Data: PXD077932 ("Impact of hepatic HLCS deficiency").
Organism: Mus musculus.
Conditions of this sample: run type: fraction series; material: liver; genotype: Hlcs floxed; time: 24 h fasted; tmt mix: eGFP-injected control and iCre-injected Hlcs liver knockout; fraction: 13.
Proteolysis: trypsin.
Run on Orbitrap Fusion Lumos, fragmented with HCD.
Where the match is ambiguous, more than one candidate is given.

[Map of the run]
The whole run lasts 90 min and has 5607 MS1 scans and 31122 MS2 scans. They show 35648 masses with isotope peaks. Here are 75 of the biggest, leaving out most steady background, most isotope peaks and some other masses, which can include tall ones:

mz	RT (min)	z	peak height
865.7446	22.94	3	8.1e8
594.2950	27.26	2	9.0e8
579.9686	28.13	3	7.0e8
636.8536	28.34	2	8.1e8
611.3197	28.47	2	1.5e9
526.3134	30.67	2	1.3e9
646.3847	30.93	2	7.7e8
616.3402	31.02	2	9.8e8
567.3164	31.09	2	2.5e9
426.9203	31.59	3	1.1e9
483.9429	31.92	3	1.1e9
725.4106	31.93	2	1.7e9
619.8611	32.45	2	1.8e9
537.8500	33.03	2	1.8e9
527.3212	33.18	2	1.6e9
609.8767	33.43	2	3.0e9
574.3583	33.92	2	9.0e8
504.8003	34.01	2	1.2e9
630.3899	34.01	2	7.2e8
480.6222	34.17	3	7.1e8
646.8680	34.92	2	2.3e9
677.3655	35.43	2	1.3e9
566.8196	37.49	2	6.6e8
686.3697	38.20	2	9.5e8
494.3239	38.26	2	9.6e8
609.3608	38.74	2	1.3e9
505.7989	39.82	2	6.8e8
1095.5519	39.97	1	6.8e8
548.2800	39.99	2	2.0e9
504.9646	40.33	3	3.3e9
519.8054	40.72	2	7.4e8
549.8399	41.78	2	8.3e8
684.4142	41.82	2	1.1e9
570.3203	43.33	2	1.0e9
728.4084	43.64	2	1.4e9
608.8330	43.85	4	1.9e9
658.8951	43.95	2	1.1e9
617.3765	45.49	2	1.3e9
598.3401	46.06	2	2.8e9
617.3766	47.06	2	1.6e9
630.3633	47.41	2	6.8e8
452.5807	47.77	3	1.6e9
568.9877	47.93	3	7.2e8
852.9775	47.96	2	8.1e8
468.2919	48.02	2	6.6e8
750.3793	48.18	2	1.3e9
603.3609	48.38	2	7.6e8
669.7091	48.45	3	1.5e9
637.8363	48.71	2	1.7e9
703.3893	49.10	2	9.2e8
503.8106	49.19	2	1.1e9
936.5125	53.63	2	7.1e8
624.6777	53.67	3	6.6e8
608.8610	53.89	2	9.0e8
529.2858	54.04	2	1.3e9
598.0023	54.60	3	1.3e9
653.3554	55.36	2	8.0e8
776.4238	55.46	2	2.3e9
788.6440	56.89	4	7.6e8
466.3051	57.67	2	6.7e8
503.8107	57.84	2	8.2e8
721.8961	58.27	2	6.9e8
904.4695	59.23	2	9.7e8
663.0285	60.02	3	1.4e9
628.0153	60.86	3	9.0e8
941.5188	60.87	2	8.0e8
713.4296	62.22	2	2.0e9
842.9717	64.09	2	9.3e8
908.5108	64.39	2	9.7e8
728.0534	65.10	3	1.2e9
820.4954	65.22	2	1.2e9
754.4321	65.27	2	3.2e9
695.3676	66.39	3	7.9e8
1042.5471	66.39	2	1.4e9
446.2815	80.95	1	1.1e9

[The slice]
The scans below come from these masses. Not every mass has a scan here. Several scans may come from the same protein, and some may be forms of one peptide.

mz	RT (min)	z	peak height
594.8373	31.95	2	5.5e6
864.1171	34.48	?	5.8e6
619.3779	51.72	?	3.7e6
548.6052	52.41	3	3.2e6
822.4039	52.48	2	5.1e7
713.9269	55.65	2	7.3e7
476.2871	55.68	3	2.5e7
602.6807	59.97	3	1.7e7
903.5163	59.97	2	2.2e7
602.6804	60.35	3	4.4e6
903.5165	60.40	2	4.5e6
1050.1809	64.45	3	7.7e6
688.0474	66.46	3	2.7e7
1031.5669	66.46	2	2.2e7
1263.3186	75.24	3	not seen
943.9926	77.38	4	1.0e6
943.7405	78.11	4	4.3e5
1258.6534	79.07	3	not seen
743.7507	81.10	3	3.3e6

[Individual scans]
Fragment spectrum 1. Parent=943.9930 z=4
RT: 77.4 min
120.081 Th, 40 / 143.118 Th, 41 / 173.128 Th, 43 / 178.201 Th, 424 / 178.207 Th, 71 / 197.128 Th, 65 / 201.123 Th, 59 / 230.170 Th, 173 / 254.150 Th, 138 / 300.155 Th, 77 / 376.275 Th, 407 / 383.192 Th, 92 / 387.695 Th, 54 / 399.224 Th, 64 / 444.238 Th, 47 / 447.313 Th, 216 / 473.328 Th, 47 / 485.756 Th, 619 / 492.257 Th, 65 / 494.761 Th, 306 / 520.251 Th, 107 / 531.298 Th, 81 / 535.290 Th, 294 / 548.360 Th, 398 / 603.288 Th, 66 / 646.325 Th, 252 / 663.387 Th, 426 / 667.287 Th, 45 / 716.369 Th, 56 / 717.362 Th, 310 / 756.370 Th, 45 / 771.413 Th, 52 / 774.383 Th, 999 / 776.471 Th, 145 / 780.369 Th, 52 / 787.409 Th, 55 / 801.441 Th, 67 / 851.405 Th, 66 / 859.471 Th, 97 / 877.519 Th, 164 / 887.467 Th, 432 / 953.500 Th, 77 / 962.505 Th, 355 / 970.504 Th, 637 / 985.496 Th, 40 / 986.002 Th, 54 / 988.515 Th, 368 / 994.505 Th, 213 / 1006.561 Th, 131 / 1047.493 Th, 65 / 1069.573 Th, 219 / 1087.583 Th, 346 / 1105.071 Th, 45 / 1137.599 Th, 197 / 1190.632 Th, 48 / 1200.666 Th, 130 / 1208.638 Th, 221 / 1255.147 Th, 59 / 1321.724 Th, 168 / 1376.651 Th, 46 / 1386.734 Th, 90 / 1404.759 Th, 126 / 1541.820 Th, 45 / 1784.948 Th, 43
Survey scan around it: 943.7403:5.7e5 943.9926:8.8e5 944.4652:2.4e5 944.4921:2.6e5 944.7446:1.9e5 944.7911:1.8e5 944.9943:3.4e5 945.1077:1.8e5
Shortlist:
1. [+229.1629]-SVDDAGITVIGELGLDPGLDHM[+15.9949]LAMETIDTAK[+229.1629] isolated at M+1, 60%
2. [+229.1629]-SVDDAGITVIGELGLDP[+15.9949]GLDHMLAMETIDTAK[+229.1629] isolated at M+1, 35%
Same sequence; the site is what is uncertain.
Identified fragments for the first candidate: internal-TV-CO 173.128; internal-TV 201.123; intact tag 230.170; internal-IGE 300.155; y(1) 376.275; internal-GLDP 383.192; internal-VIGE 399.224; y(2) 447.313; internal-PGLDH 520.251; b(3) 531.298; y(3) 548.360; b(4) 646.325; y(4) 663.387; internal-PGLDHM[+15.9949] 667.287; b(5) 717.362; b(6)-H2O 756.370; b(6) 774.383; y(5) 776.471; a(7) 859.471; y(6) 877.519; b(7) 887.467; y(25)^3+ 962.505; b(8)-H2O 970.504; y(16)-H2O^2+ 985.496; y(16)-H2O^2+ isotope 986.002; b(8) 988.515; y(16)^2+ 994.505; y(7) 1006.561; b(9)-H2O 1069.573; b(9) 1087.583; y(8) 1137.599; y(9)-H2O 1190.632; b(10) 1200.666; y(9) 1208.638; y(10) 1321.724; b(12) 1386.734; y(11)-CH4SO 1404.759; y(12)-CH4SO 1541.820; b(16) 1784.948

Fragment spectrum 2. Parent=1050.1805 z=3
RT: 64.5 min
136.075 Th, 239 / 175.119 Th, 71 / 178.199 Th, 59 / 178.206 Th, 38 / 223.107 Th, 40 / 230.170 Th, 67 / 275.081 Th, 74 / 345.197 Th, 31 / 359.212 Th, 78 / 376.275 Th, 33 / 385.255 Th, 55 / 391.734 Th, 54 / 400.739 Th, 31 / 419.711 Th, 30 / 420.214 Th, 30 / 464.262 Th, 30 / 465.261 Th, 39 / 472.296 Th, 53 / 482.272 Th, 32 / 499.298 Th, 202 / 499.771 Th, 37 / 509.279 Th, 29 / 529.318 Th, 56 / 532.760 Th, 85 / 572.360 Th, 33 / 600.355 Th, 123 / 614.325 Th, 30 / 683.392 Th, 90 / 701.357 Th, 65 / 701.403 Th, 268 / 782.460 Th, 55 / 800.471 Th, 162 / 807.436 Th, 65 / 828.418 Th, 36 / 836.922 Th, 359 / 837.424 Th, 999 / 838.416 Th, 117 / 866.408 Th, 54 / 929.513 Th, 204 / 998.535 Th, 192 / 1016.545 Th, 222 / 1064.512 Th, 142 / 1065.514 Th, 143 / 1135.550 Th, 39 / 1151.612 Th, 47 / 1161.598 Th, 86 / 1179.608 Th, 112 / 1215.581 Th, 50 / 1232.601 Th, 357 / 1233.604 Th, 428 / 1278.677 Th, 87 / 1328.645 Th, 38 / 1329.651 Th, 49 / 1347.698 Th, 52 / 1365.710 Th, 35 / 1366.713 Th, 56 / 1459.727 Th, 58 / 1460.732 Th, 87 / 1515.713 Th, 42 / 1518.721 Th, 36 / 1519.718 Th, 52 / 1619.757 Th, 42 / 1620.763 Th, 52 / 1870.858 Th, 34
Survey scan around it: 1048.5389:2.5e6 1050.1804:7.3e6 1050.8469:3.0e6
Shortlist:
1. [+229.1629]-ELGATVESYVSYC[+57.0215]GGLPAPEHSDNPLR isolated at M+1, 99%
Identified fragments: Y immonium 136.075; y(1) 175.119; intact tag 230.170; internal-C[+57.0215]GG 275.081; b(1) 359.212; y(3) 385.255; y(7)^2+ 419.711; y(7)^2+ isotope 420.214; b(2) 472.296; y(4)-NH3 482.272; y(4) 499.298; b(3) 529.318; y(9)^2+ 532.760; a(4) 572.360; b(4) 600.355; y(5) 614.325; b(5)-H2O 683.392; y(6) 701.357; b(5) 701.403; b(6)-H2O 782.460; b(6) 800.471; y(7) 838.416; b(7) 929.513; b(8)-H2O 998.535; b(8) 1016.545; y(9) 1064.512; y(9) isotope 1065.514; y(10) 1135.550; a(9) 1151.612; b(9)-H2O 1161.598; b(9) 1179.608; y(11)-NH3 1215.581; y(11) 1232.601; y(11) isotope 1233.604; b(10) 1278.677; b(11)-H2O 1347.698; b(11) 1365.710; b(11) isotope 1366.713; y(14) 1459.727; y(14) isotope 1460.732; y(15) 1619.757; y(15) isotope 1620.763

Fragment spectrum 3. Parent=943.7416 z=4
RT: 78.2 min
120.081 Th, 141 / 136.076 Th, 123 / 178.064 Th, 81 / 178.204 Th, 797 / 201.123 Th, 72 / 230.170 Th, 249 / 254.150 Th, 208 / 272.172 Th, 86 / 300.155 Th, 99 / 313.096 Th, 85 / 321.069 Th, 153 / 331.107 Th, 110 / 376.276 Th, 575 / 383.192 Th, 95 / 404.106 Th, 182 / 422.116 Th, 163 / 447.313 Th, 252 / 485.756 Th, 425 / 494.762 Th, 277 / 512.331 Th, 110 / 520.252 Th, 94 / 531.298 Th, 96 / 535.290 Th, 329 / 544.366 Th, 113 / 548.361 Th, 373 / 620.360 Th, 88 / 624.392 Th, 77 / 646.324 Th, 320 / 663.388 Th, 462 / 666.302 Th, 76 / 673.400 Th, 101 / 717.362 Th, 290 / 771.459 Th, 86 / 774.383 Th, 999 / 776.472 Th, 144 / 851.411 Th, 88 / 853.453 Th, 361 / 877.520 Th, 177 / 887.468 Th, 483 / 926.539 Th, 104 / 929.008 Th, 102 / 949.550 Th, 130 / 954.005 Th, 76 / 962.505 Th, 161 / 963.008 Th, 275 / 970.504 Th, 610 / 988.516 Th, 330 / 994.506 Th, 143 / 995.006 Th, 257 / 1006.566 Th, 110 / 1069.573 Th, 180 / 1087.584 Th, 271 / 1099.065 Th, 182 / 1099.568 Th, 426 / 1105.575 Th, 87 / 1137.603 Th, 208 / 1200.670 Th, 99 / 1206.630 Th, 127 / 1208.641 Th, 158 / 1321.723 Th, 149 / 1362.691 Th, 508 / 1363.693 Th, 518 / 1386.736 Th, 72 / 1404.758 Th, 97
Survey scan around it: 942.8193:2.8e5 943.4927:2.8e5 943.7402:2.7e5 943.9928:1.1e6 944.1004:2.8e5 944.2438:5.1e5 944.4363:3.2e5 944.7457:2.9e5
Shortlist:
1. [+229.1629]-SVDDAGITVIGELGLDPGLDHM[+15.9949]LAMETIDTAK[+229.1629], 98%
Identified fragments: internal-TV 201.123; intact tag 230.170; internal-IGE 300.155; y(1) 376.276; internal-GLDP 383.192; y(2) 447.313; internal-PGLDH 520.252; b(3) 531.298; y(3) 548.361; b(4) 646.324; y(4) 663.388; b(5) 717.362; b(6) 774.383; y(5) 776.472; y(6) 877.520; b(7) 887.468; y(25)^3+ 962.505; b(8)-H2O 970.504; b(8) 988.516; y(16)^2+ 994.506; y(16)^2+ isotope 995.006; y(7) 1006.566; b(9)-H2O 1069.573; b(9) 1087.584; y(8) 1137.603; b(10) 1200.670; y(9) 1208.641; y(10) 1321.723; b(12) 1386.736; y(11)-CH4SO 1404.758

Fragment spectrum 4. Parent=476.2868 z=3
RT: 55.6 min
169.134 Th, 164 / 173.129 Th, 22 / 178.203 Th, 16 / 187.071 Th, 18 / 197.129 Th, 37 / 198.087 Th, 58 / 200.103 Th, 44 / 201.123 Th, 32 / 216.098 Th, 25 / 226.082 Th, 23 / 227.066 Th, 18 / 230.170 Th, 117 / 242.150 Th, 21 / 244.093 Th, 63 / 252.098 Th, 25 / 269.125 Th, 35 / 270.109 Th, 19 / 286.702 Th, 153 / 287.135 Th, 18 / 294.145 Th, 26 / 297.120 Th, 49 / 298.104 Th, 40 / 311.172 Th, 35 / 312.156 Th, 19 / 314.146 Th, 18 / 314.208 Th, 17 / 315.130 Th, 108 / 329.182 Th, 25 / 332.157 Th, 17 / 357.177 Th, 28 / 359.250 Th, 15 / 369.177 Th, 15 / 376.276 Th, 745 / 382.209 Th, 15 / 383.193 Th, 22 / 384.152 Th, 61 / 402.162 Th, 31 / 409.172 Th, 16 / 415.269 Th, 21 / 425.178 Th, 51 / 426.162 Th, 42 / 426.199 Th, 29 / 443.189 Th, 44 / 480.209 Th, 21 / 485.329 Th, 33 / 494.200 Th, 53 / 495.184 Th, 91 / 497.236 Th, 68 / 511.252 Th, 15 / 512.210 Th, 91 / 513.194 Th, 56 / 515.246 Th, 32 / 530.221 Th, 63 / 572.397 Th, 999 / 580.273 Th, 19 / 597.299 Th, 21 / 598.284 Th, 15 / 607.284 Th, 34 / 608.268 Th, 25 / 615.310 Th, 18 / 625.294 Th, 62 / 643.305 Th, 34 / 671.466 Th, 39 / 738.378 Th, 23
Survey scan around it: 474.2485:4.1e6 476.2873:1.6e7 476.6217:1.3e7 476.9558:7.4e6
Shortlist:
1. QDAQSLLVPVK[+229.1629], 99%
Identified fragments: internal-VP-CO 169.134; internal-SL-CO 173.129; internal-DA 187.071; internal-VP 197.129; internal-AQ 200.103; internal-SL 201.123; a(2) 216.098; b(2)-H2O 226.082; b(2)-NH3 227.066; intact tag 230.170; b(2) 244.093; y(3)^2+ 286.702; a(3) 287.135; b(3)-H2O 297.120; b(3)-NH3 298.104; internal-QSL-H2O 311.172; internal-SLL 314.208; b(3) 315.130; internal-QSL 329.182; y(1)-NH3 359.250; y(1) 376.276; internal-DAQS 402.162; b(4)-H2O 425.178; b(4)-NH3 426.162; b(4) 443.189; b(5)-H2O 512.210; b(5)-NH3 513.194; b(5) 530.221; y(3) 572.397; a(6) 615.310; b(6)-H2O 625.294; b(6) 643.305; y(4) 671.466; b(7)-H2O 738.378

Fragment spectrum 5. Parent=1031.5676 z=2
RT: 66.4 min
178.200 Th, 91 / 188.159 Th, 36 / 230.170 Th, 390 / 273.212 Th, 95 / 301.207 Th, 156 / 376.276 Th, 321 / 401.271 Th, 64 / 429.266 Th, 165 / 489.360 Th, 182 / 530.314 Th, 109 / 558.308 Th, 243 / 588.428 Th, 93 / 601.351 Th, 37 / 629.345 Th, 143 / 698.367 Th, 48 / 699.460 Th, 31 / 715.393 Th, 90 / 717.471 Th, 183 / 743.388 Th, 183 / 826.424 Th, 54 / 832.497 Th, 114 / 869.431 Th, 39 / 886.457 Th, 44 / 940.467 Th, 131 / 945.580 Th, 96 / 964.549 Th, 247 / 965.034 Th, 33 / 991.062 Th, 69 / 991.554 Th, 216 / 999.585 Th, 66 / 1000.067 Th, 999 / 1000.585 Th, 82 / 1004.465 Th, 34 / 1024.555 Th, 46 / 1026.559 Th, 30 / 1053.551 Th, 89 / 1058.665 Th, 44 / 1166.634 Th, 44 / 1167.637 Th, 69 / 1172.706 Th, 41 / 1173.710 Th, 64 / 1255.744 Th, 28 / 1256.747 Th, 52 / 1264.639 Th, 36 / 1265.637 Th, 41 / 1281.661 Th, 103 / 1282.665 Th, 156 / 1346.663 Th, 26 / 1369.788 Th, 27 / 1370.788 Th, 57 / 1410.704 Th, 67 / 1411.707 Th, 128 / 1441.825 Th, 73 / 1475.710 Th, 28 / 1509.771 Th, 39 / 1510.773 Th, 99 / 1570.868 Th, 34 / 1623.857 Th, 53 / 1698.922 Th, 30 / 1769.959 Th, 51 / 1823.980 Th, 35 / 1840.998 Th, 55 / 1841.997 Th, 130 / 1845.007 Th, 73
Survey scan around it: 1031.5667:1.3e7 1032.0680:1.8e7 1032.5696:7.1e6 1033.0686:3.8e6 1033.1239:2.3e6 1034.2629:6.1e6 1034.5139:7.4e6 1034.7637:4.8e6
Shortlist:
1. [+229.1629]-AQEANM[+15.9949]NLLDEVLK[+229.1629], 99%
Identified fragments: intact tag 230.170; a(1) 273.212; b(1) 301.207; y(1) 376.276; a(2) 401.271; b(2) 429.266; y(2) 489.360; a(3) 530.314; b(3) 558.308; y(3) 588.428; a(4) 601.351; b(4) 629.345; y(4)-H2O 699.460; a(5) 715.393; y(4) 717.471; b(5) 743.388; b(6)-CH4SO 826.424; y(5) 832.497; b(7)-CH4SO 940.467; y(6) 945.580; b(7) 1004.465; b(8)-CH4SO 1053.551; y(7) 1058.665; b(9)-CH4SO 1166.634; y(8) 1172.706; y(9)-CH4SO 1255.744; b(10)-CH4SO 1281.661; b(10)-CH4SO isotope 1282.665; y(10)-CH4SO 1369.788; b(11)-CH4SO 1410.704; b(12)-CH4SO 1509.771

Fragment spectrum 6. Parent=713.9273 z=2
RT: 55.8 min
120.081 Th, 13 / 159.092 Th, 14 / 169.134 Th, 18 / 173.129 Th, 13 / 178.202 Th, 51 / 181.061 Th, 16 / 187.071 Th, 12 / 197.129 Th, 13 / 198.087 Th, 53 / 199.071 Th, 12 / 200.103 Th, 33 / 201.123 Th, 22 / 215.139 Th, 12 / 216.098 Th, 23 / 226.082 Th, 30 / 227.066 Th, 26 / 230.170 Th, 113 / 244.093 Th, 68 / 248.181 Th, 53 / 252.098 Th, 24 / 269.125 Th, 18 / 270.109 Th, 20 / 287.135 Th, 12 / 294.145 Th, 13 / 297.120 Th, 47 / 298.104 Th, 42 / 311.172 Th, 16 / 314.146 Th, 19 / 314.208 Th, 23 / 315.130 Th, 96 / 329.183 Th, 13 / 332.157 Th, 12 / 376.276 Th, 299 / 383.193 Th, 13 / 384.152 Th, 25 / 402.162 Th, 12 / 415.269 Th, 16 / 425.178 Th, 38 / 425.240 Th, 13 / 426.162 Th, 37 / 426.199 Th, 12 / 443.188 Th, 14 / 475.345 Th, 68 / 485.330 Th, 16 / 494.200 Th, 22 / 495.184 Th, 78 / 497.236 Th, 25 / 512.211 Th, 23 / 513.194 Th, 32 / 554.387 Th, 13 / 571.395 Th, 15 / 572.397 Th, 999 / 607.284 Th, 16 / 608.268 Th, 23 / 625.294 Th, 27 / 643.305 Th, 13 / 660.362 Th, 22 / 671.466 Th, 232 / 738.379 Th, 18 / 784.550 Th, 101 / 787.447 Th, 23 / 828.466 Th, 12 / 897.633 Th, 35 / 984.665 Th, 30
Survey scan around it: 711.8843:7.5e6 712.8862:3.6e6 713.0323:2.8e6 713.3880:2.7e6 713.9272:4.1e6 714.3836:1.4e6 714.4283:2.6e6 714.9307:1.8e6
The same neutral mass as scan 4, in a different charge state and at about the same time. Shared peaks include scan 4's b(2), b(3), b(4), b(6), y(1), y(3) and y(4).
Shortlist:
1. QDAQSLLVPVK[+229.1629], 99%
Identified fragments: internal-VP-CO 169.134; internal-SL-CO 173.129; internal-DA 187.071; internal-VP 197.129; internal-AQ 200.103; internal-SL 201.123; a(2) 216.098; b(2)-H2O 226.082; b(2)-NH3 227.066; intact tag 230.170; b(2) 244.093; a(3) 287.135; b(3)-H2O 297.120; b(3)-NH3 298.104; internal-QSL-H2O 311.172; internal-SLL 314.208; b(3) 315.130; internal-QSL 329.183; y(1) 376.276; internal-DAQS 402.162; b(4)-H2O 425.178; b(4)-NH3 426.162; b(4) 443.188; y(2) 475.345; b(5)-H2O 512.211; b(5)-NH3 513.194; y(3)-H2O 554.387; y(3) 572.397; b(6)-H2O 625.294; b(6) 643.305; y(4) 671.466; b(7)-H2O 738.379; y(5) 784.550; y(6) 897.633; y(7) 984.665

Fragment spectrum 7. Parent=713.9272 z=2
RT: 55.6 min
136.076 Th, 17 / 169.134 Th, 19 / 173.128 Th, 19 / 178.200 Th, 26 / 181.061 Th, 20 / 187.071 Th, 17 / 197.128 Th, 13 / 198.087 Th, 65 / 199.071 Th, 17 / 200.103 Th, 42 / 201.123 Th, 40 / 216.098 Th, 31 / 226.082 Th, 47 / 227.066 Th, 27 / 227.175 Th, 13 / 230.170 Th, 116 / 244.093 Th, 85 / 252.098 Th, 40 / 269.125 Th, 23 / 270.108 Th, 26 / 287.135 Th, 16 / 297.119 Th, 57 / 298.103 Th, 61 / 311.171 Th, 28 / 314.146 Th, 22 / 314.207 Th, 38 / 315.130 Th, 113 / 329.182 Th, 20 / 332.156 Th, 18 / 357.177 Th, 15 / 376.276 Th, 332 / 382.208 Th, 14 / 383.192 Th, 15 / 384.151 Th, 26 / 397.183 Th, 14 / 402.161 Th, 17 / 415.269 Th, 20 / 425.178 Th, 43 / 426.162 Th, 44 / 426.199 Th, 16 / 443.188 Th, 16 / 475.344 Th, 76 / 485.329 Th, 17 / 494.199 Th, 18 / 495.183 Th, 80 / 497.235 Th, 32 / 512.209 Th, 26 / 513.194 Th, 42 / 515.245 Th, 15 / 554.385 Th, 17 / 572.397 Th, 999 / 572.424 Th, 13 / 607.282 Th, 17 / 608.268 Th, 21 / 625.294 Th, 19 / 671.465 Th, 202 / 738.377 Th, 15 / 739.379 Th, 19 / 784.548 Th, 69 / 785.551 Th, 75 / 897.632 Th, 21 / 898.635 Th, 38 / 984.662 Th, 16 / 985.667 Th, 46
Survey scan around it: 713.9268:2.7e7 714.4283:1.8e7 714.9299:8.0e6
Same precursor as scan 6 and at about the same time. Shared peaks include that scan's b(4), y(1), y(2), y(3), y(4), y(5), y(6) and y(7).
Shortlist:
1. QDAQSLLVPVK[+229.1629], 99%
Identified fragments: internal-VP-CO 169.134; internal-SL-CO 173.128; internal-DA 187.071; internal-VP 197.128; internal-AQ 200.103; internal-SL 201.123; a(2) 216.098; b(2)-H2O 226.082; b(2)-NH3 227.066; internal-LL 227.175; intact tag 230.170; b(2) 244.093; a(3) 287.135; b(3)-H2O 297.119; b(3)-NH3 298.103; internal-QSL-H2O 311.171; internal-SLL 314.207; b(3) 315.130; internal-QSL 329.182; y(1) 376.276; internal-DAQS 402.161; b(4)-H2O 425.178; b(4)-NH3 426.162; b(4) 443.188; y(2) 475.344; b(5)-H2O 512.209; b(5)-NH3 513.194; y(3)-H2O 554.385; y(3) 572.397; b(6)-H2O 625.294; y(4) 671.465; b(7)-H2O 738.377; y(5) 784.548; y(6) 897.632; y(7) 984.662

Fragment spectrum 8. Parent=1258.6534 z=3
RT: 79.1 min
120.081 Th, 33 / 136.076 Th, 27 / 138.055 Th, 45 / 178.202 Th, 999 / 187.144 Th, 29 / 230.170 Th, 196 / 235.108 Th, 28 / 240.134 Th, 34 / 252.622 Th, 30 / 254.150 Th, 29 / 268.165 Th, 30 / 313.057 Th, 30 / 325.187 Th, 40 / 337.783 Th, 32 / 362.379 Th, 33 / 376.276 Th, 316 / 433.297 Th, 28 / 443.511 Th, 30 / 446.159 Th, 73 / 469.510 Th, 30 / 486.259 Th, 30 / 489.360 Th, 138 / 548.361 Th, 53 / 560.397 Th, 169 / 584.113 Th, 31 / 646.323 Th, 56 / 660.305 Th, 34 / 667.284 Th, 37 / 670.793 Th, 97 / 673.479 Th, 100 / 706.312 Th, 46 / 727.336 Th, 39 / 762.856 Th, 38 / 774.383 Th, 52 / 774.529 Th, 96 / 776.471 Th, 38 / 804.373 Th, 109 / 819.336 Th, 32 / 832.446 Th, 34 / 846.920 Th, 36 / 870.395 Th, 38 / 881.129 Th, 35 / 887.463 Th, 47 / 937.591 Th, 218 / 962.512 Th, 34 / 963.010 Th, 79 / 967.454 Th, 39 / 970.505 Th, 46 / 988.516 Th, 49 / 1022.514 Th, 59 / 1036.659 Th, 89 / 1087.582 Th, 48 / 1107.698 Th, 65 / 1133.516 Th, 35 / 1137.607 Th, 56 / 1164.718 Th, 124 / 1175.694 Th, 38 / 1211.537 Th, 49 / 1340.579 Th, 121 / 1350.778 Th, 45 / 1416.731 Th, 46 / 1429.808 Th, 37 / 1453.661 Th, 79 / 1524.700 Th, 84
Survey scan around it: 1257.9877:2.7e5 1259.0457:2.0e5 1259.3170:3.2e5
Shortlist:
1. [+229.1629]-SVDDAGITVIGELGLDPGLDHM[+15.9949]LAMETIDTAK[+229.1629] isolated at M+2, 60%
2. [+229.1629]-SVDDAGITVIGELGLDP[+15.9949]GLDHMLAMETIDTAK[+229.1629] isolated at M+2, 20%
3. [+229.1629]-SVDDAGITVIGELGLDPGLDHMLAM[+15.9949]ETIDTAK[+229.1629] isolated at M+2, 5%
Same sequence; the site is what is uncertain.
Identified fragments for the first candidate: intact tag 230.170; y(1) 376.276; y(3) 548.361; b(4) 646.323; b(6) 774.383; y(5) 776.471; b(7) 887.463; b(8)-H2O 970.505; b(8) 988.516; b(9) 1087.582; y(8) 1137.607

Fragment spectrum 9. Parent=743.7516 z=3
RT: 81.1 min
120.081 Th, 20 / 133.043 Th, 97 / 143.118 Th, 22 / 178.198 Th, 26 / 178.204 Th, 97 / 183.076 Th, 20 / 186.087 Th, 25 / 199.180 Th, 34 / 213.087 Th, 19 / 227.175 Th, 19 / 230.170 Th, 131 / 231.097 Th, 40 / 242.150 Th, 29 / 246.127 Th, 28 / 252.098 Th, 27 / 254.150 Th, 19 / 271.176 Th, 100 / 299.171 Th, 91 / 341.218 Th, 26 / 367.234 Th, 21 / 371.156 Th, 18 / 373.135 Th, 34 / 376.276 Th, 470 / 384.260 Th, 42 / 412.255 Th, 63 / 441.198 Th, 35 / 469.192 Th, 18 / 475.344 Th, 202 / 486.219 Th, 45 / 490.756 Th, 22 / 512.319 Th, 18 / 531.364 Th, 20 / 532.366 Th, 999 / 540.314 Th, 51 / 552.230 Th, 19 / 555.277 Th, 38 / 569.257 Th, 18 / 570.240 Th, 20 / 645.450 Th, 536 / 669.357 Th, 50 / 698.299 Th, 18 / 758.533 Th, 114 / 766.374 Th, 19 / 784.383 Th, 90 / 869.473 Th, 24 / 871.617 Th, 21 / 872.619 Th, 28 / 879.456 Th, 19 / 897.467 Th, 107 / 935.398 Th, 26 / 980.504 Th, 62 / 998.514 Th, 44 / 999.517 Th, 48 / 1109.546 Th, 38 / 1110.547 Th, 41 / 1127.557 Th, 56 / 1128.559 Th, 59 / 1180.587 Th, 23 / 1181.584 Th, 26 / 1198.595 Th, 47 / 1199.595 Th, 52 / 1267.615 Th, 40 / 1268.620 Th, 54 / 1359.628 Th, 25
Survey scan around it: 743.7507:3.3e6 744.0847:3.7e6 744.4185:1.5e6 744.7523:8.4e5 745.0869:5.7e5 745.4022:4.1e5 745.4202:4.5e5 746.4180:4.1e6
Shortlist:
1. AGGILQEDITEAC[+57.0215]LILGVK[+229.1629], 99%
Identified fragments: C(cam) immonium 133.043; b(3) 186.087; internal-IL-CO 199.180; internal-TE-H2O 213.087; internal-IL 227.175; intact tag 230.170; internal-TE 231.097; internal-LQ 242.150; a(4) 271.176; b(4) 299.171; internal-GGIL 341.218; internal-QED 373.135; y(1) 376.276; a(5) 384.260; b(5) 412.255; y(2) 475.344; internal-LQED 486.219; a(6) 512.319; y(3) 532.366; b(6) 540.314; y(4) 645.450; b(7) 669.357; y(5) 758.533; b(8)-H2O 766.374; b(8) 784.383; a(9) 869.473; y(6) 871.617; b(9)-H2O 879.456; b(9) 897.467; b(10)-H2O 980.504; b(10) 998.514; b(10) isotope 999.517; b(11)-H2O 1109.546; b(11)-H2O isotope 1110.547; b(11) 1127.557; b(11) isotope 1128.559; b(12)-H2O 1180.587; b(12)-H2O isotope 1181.584; b(12) 1198.595; b(12) isotope 1199.595

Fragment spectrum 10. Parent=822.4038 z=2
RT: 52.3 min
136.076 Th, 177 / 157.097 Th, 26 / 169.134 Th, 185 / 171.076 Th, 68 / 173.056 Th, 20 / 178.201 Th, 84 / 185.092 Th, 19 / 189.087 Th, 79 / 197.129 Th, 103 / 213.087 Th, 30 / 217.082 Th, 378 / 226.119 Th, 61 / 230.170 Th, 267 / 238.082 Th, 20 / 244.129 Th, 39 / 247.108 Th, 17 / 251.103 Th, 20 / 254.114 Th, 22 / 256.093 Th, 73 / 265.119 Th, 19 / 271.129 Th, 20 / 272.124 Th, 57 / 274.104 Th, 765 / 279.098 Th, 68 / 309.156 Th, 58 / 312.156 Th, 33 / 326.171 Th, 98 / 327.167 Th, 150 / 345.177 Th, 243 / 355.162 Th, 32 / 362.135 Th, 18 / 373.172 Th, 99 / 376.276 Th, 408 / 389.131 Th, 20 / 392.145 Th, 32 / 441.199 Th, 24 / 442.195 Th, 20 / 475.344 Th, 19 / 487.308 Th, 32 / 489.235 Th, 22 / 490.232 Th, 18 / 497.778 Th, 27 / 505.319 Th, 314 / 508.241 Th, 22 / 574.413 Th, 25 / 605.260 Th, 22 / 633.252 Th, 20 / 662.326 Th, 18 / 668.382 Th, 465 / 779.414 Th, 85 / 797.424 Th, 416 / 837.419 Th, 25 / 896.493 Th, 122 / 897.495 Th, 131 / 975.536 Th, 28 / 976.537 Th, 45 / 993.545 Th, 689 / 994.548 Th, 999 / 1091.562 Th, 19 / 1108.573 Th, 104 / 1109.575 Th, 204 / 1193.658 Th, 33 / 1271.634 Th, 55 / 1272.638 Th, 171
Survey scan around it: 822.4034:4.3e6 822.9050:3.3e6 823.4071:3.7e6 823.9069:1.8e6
Shortlist:
1. TDGVYDPVEYEK[+229.1629], 99%
Identified fragments: Y immonium 136.076; internal-GV 157.097; internal-PV-CO 169.134; internal-DG 173.056; internal-DP-CO 185.092; a(2) 189.087; internal-PV 197.129; internal-DP 213.087; b(2) 217.082; intact tag 230.170; internal-YD-CO 251.103; b(3)-H2O 256.093; internal-DGV 272.124; b(3) 274.104; internal-YD 279.098; internal-DPV 312.156; internal-PVE 326.171; a(4) 345.177; b(4)-H2O 355.162; b(4) 373.172; y(1) 376.276; internal-DPVE 441.199; y(2)-H2O 487.308; internal-PVEY 489.235; y(2) 505.319; b(6)-H2O 633.252; y(3) 668.382; y(4)-H2O 779.414; y(4) 797.424; y(5) 896.493; y(5) isotope 897.495; y(6)-H2O 975.536; y(6) 993.545; y(7) 1108.573; y(8) 1271.634

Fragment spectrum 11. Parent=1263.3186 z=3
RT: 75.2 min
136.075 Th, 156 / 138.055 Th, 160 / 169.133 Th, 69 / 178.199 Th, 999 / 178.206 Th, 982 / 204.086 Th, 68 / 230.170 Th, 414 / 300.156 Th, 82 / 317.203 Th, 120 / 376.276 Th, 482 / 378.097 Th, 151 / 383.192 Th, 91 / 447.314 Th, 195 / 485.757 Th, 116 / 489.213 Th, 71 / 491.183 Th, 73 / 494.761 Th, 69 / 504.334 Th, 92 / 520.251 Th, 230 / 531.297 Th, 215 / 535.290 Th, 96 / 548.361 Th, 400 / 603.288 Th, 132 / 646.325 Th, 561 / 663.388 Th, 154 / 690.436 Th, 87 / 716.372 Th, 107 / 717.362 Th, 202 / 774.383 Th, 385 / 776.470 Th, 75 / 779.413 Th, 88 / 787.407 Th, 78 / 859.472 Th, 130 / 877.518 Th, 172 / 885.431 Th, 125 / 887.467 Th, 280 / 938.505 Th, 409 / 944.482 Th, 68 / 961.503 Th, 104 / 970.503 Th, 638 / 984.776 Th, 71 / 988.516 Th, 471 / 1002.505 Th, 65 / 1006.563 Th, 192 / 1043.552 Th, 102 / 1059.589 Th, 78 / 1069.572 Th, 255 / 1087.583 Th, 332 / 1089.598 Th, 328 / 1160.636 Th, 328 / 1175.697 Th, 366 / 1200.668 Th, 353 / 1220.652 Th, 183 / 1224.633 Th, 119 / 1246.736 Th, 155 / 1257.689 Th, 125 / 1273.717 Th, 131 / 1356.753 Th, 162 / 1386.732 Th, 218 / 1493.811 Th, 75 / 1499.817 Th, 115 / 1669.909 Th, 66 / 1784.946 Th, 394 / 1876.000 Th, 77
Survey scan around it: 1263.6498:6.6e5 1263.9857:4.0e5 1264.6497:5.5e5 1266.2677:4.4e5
Relative to scan 3, the neutral mass is about 16.00 Da heavier. Recurring here: that scan's b(12), y(1), y(2), y(3), y(4), y(5), y(6) and y(7). Shifted by that mass, divided by the ion's charge: scan 3's y(9) to 1224.633, y(16)^2+ to 1002.505.
Shortlist:
1. [+229.1629]-SVDDAGITVIGELGLDPGLDHM[+15.9949]LAM[+15.9949]ETIDTAK[+229.1629], 99%
Identified fragments: intact tag 230.170; internal-IGE 300.156; b(1) 317.203; y(1) 376.276; internal-GLDP 383.192; y(2) 447.314; internal-PGLDH 520.251; b(3) 531.297; y(3) 548.361; b(4) 646.325; y(4) 663.388; b(5) 717.362; b(6) 774.383; y(5) 776.470; a(7) 859.472; y(6) 877.518; b(7) 887.467; b(8)-H2O 970.503; b(8) 988.516; y(16)^2+ 1002.505; y(7) 1006.563; a(9) 1059.589; b(9)-H2O 1069.572; b(9) 1087.583; y(8)-CH4SO 1089.598; y(9)-CH4SO 1160.636; b(10) 1200.668; y(9) 1224.633; b(11) 1257.689; y(10)-CH4SO 1273.717; b(12) 1386.732; b(13) 1499.817; b(15) 1669.909; b(16) 1784.946

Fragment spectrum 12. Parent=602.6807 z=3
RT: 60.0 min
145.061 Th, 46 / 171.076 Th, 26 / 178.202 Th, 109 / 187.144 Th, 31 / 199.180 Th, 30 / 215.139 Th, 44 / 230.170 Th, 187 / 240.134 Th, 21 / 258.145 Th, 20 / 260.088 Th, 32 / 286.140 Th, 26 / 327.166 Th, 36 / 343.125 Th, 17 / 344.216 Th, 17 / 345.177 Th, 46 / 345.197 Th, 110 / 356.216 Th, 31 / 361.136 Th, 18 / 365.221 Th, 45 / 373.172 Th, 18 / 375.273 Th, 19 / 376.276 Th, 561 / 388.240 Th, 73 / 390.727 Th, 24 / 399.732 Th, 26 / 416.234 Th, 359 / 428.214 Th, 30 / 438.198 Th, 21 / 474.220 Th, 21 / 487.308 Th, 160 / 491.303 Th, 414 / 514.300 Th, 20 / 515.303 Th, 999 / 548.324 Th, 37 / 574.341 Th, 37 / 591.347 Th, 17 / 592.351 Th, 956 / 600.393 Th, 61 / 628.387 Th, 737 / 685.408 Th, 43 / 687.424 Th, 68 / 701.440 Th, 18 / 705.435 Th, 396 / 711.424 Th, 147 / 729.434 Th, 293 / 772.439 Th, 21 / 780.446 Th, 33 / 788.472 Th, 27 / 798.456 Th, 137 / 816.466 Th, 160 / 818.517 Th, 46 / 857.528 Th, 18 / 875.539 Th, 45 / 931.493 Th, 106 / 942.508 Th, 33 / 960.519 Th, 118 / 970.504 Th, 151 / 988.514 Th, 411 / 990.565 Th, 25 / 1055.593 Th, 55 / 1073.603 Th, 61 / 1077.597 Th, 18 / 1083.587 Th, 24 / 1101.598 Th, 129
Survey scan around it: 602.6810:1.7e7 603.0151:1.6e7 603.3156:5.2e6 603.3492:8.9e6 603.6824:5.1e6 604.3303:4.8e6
Shortlist:
1. [+229.1629]-DAVITSN[+0.9840]GLLTDK[+229.1629], 99%
Identified fragments: internal-IT-CO 187.144; internal-IT 215.139; intact tag 230.170; internal-SN[+0.9840]G 260.088; internal-N[+0.9840]GL 286.140; y(4)-H2O^2+ 344.216; b(1) 345.197; internal-TSN[+0.9840]G 361.136; internal-SN[+0.9840]GL 373.172; y(1) 376.276; a(2) 388.240; b(2) 416.234; a(3) 487.308; y(2) 491.303; b(3) 515.303; y(3)-H2O 574.341; y(3) 592.351; a(4) 600.393; b(4) 628.387; y(4)-H2O 687.424; a(5) 701.440; y(4) 705.435; b(5)-H2O 711.424; b(5) 729.434; a(6) 788.472; b(6)-H2O 798.456; b(6) 816.466; y(5) 818.517; y(6)-H2O 857.528; y(6) 875.539; b(7) 931.493; a(8) 960.519; b(8)-H2O 970.504; b(8) 988.514; y(7) 990.565; a(9) 1073.603; y(8) 1077.597; b(9)-H2O 1083.587; b(9) 1101.598

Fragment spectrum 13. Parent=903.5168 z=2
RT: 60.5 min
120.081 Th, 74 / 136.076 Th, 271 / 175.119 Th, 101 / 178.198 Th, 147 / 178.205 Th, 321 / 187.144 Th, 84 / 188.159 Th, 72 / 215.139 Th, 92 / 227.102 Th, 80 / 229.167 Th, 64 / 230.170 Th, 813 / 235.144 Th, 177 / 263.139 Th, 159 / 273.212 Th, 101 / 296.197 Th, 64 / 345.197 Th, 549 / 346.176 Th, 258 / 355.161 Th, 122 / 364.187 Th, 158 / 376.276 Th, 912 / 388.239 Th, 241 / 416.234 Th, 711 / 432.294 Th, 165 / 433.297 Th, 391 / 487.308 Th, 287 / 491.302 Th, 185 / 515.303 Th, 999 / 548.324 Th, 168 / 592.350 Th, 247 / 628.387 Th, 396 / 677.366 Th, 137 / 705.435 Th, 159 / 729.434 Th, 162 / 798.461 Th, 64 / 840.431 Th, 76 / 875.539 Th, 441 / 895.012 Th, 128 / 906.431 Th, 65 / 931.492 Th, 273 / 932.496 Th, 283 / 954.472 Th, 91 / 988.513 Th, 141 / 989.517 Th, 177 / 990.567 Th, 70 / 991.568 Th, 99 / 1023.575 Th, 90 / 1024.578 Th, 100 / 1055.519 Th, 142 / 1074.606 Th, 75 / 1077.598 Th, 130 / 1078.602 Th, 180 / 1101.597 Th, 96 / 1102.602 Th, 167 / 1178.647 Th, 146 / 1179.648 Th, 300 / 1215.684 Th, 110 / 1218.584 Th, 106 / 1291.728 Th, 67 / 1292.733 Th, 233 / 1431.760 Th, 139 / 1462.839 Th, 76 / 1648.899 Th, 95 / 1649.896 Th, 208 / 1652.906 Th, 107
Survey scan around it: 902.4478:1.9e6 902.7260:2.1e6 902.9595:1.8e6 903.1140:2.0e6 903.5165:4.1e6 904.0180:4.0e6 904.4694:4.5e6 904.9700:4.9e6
Same neutral mass as scan 12, in a different charge state and at about the same time. Recurring here: scan 12's b(9), y(1), y(2), y(3), y(4), y(6), y(7) and y(8).
Shortlist:
1. [+229.1629]-DAVITSN[+0.9840]GLLTDK[+229.1629], 99%
Identified fragments: internal-IT-CO 187.144; internal-IT 215.139; intact tag 230.170; b(1) 345.197; y(1) 376.276; a(2) 388.239; b(2) 416.234; a(3) 487.308; y(2) 491.302; b(3) 515.303; y(3) 592.350; b(4) 628.387; y(4) 705.435; b(5) 729.434; b(6)-H2O 798.461; y(6) 875.539; parent-NH3^2+ 895.012; b(7) 931.492; b(7) isotope 932.496; b(8) 988.513; y(7) 990.567; y(8) 1077.598; b(9) 1101.597; y(9) 1178.647; y(10) 1291.728

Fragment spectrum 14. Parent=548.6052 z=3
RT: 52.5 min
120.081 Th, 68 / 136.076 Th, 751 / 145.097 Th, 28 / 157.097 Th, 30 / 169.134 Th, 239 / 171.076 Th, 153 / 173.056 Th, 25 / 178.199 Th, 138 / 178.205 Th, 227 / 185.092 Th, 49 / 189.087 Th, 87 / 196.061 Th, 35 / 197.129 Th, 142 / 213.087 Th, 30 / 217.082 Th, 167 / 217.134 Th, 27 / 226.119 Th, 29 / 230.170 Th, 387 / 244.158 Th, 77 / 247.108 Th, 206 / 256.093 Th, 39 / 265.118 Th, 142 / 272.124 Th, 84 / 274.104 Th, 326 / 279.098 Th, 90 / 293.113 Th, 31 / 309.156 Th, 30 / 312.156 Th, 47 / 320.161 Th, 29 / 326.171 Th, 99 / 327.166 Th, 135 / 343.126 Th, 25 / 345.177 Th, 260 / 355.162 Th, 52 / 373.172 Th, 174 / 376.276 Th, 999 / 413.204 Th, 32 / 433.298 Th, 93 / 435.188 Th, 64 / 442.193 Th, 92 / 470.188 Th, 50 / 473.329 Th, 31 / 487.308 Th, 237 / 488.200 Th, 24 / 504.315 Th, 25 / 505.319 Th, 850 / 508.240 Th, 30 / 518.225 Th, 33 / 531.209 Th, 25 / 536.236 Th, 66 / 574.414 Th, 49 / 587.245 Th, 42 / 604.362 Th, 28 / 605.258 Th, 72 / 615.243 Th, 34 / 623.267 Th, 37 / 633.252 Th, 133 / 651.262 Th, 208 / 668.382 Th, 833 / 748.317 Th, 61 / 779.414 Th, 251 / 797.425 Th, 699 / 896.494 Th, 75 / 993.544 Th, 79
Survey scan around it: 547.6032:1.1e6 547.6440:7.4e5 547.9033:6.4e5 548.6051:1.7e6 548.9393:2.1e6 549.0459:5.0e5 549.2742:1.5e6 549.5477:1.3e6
Same neutral mass as scan 10, in a different charge state and at about the same time. Recurring here: scan 10's b(3), b(4), y(1), y(2), y(3), y(4), y(5) and y(6).
Shortlist:
1. TDGVYDPVEYEK[+229.1629], 99%
Identified fragments: Y immonium 136.076; internal-GV 157.097; internal-PV-CO 169.134; internal-DG 173.056; internal-DP-CO 185.092; a(2) 189.087; internal-PV 197.129; internal-DP 213.087; b(2) 217.082; intact tag 230.170; y(2)-H2O^2+ 244.158; b(3)-H2O 256.093; internal-EY-CO 265.118; internal-DGV 272.124; b(3) 274.104; internal-YD 279.098; internal-EY 293.113; internal-DPV 312.156; internal-GVY 320.161; internal-PVE 326.171; a(4) 345.177; b(4)-H2O 355.162; b(4) 373.172; y(1) 376.276; internal-DGVY 435.188; y(2)-H2O 487.308; y(2) 505.319; a(5) 508.240; b(5)-H2O 518.225; b(5) 536.236; a(6) 623.267; b(6)-H2O 633.252; b(6) 651.262; y(3) 668.382; b(7) 748.317; y(4)-H2O 779.414; y(4) 797.425; y(5) 896.494; y(6) 993.544

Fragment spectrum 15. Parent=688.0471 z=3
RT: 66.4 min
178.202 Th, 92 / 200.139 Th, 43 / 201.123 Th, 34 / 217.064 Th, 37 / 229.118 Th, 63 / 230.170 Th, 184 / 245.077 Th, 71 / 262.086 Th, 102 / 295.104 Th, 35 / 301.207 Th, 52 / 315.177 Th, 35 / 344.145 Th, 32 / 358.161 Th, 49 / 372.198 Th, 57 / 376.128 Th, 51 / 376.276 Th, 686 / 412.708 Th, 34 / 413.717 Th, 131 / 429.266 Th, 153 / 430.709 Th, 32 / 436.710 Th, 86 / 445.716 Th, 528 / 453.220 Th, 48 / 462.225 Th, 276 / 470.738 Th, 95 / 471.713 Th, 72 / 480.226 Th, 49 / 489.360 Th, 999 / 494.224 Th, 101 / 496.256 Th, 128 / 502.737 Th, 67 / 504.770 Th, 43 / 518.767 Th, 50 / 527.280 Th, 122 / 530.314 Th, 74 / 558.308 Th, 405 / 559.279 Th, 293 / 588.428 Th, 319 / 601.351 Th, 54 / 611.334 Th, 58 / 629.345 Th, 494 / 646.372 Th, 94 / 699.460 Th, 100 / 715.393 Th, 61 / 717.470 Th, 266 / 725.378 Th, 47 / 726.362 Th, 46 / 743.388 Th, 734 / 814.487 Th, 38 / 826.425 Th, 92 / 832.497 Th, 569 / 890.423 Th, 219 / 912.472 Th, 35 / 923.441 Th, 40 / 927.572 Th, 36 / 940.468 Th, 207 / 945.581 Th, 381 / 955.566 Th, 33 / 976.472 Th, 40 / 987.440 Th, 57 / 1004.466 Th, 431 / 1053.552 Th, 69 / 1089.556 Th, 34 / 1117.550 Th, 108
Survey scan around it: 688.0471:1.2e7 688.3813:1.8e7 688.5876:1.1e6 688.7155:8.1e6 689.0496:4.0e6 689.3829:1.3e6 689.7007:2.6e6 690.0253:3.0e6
The same neutral mass as scan 5, at another charge and at about the same time. The peaks in common include scan 5's b(5), b(7), y(1), y(2), y(3), y(4), y(5) and y(6).
Shortlist:
1. [+229.1629]-AQEANM[+15.9949]NLLDEVLK[+229.1629], 99%
Identified fragments: internal-LD-CO 201.123; internal-LD 229.118; intact tag 230.170; internal-DE 245.077; internal-NM[+15.9949] 262.086; b(1) 301.207; internal-DEV 344.145; internal-LDE 358.161; internal-NM[+15.9949]N 376.128; y(1) 376.276; b(2) 429.266; y(2) 489.360; a(3) 530.314; b(3) 558.308; y(3) 588.428; a(4) 601.351; b(4)-H2O 611.334; b(4) 629.345; y(4)-H2O 699.460; a(5) 715.393; y(4) 717.470; b(5)-H2O 725.378; b(5)-NH3 726.362; b(5) 743.388; y(5)-H2O 814.487; b(6)-CH4SO 826.425; y(5) 832.497; b(6) 890.423; y(6)-H2O 927.572; b(7)-CH4SO 940.468; y(6) 945.581; a(7) 976.472; b(7)-NH3 987.440; b(7) 1004.466; b(8)-CH4SO 1053.552; a(8) 1089.556; b(8) 1117.550

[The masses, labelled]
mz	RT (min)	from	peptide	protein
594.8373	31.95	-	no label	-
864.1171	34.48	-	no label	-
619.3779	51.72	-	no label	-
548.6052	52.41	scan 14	TDGVYDPVEYEK[+229.1629]	Aass
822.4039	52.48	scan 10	TDGVYDPVEYEK[+229.1629]	Aass
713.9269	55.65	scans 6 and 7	QDAQSLLVPVK[+229.1629]	Aass
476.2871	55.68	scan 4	QDAQSLLVPVK[+229.1629]	Aass
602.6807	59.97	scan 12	[+229.1629]-DAVITSN[+0.9840]GLLTDK[+229.1629]	Aass
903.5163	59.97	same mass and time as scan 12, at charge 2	[+229.1629]-DAVITSN[+0.9840]GLLTDK[+229.1629]	Aass
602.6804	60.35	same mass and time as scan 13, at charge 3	[+229.1629]-DAVITSN[+0.9840]GLLTDK[+229.1629]	Aass
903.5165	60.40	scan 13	[+229.1629]-DAVITSN[+0.9840]GLLTDK[+229.1629]	Aass
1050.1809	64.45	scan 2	[+229.1629]-ELGATVESYVSYC[+57.0215]GGLPAPEHSDNPLR isolated at M+1	Aass
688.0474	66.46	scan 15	[+229.1629]-AQEANM[+15.9949]NLLDEVLK[+229.1629]	Aass
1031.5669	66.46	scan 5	[+229.1629]-AQEANM[+15.9949]NLLDEVLK[+229.1629]	Aass
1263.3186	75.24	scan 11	[+229.1629]-SVDDAGITVIGELGLDPGLDHM[+15.9949]LAM[+15.9949]ETIDTAK[+229.1629]	Aass
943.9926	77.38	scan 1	[+229.1629]-SVDDAGITVIGELGLDPGLDHM[+15.9949]LAMETIDTAK[+229.1629] isolated at M+1 (site uncertain)	Aass
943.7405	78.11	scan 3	[+229.1629]-SVDDAGITVIGELGLDPGLDHM[+15.9949]LAMETIDTAK[+229.1629]	Aass
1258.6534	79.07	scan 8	[+229.1629]-SVDDAGITVIGELGLDPGLDHM[+15.9949]LAMETIDTAK[+229.1629] isolated at M+2 (site uncertain)	Aass
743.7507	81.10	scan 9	AGGILQEDITEAC[+57.0215]LILGVK[+229.1629]	Aass

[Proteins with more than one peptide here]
- Scans 1, 2, 3, 4, 5, 6, 7, 8, 9, 10, 11, 12, 13, 14 and 15: 7 peptides of Alpha-aminoadipic semialdehyde synthase, mitochondrial (Aass, Q99K67). These scans cover residues 75-93, 115-128, 275-286, 323-333, 446-458 and 589-647 of its 926 residues.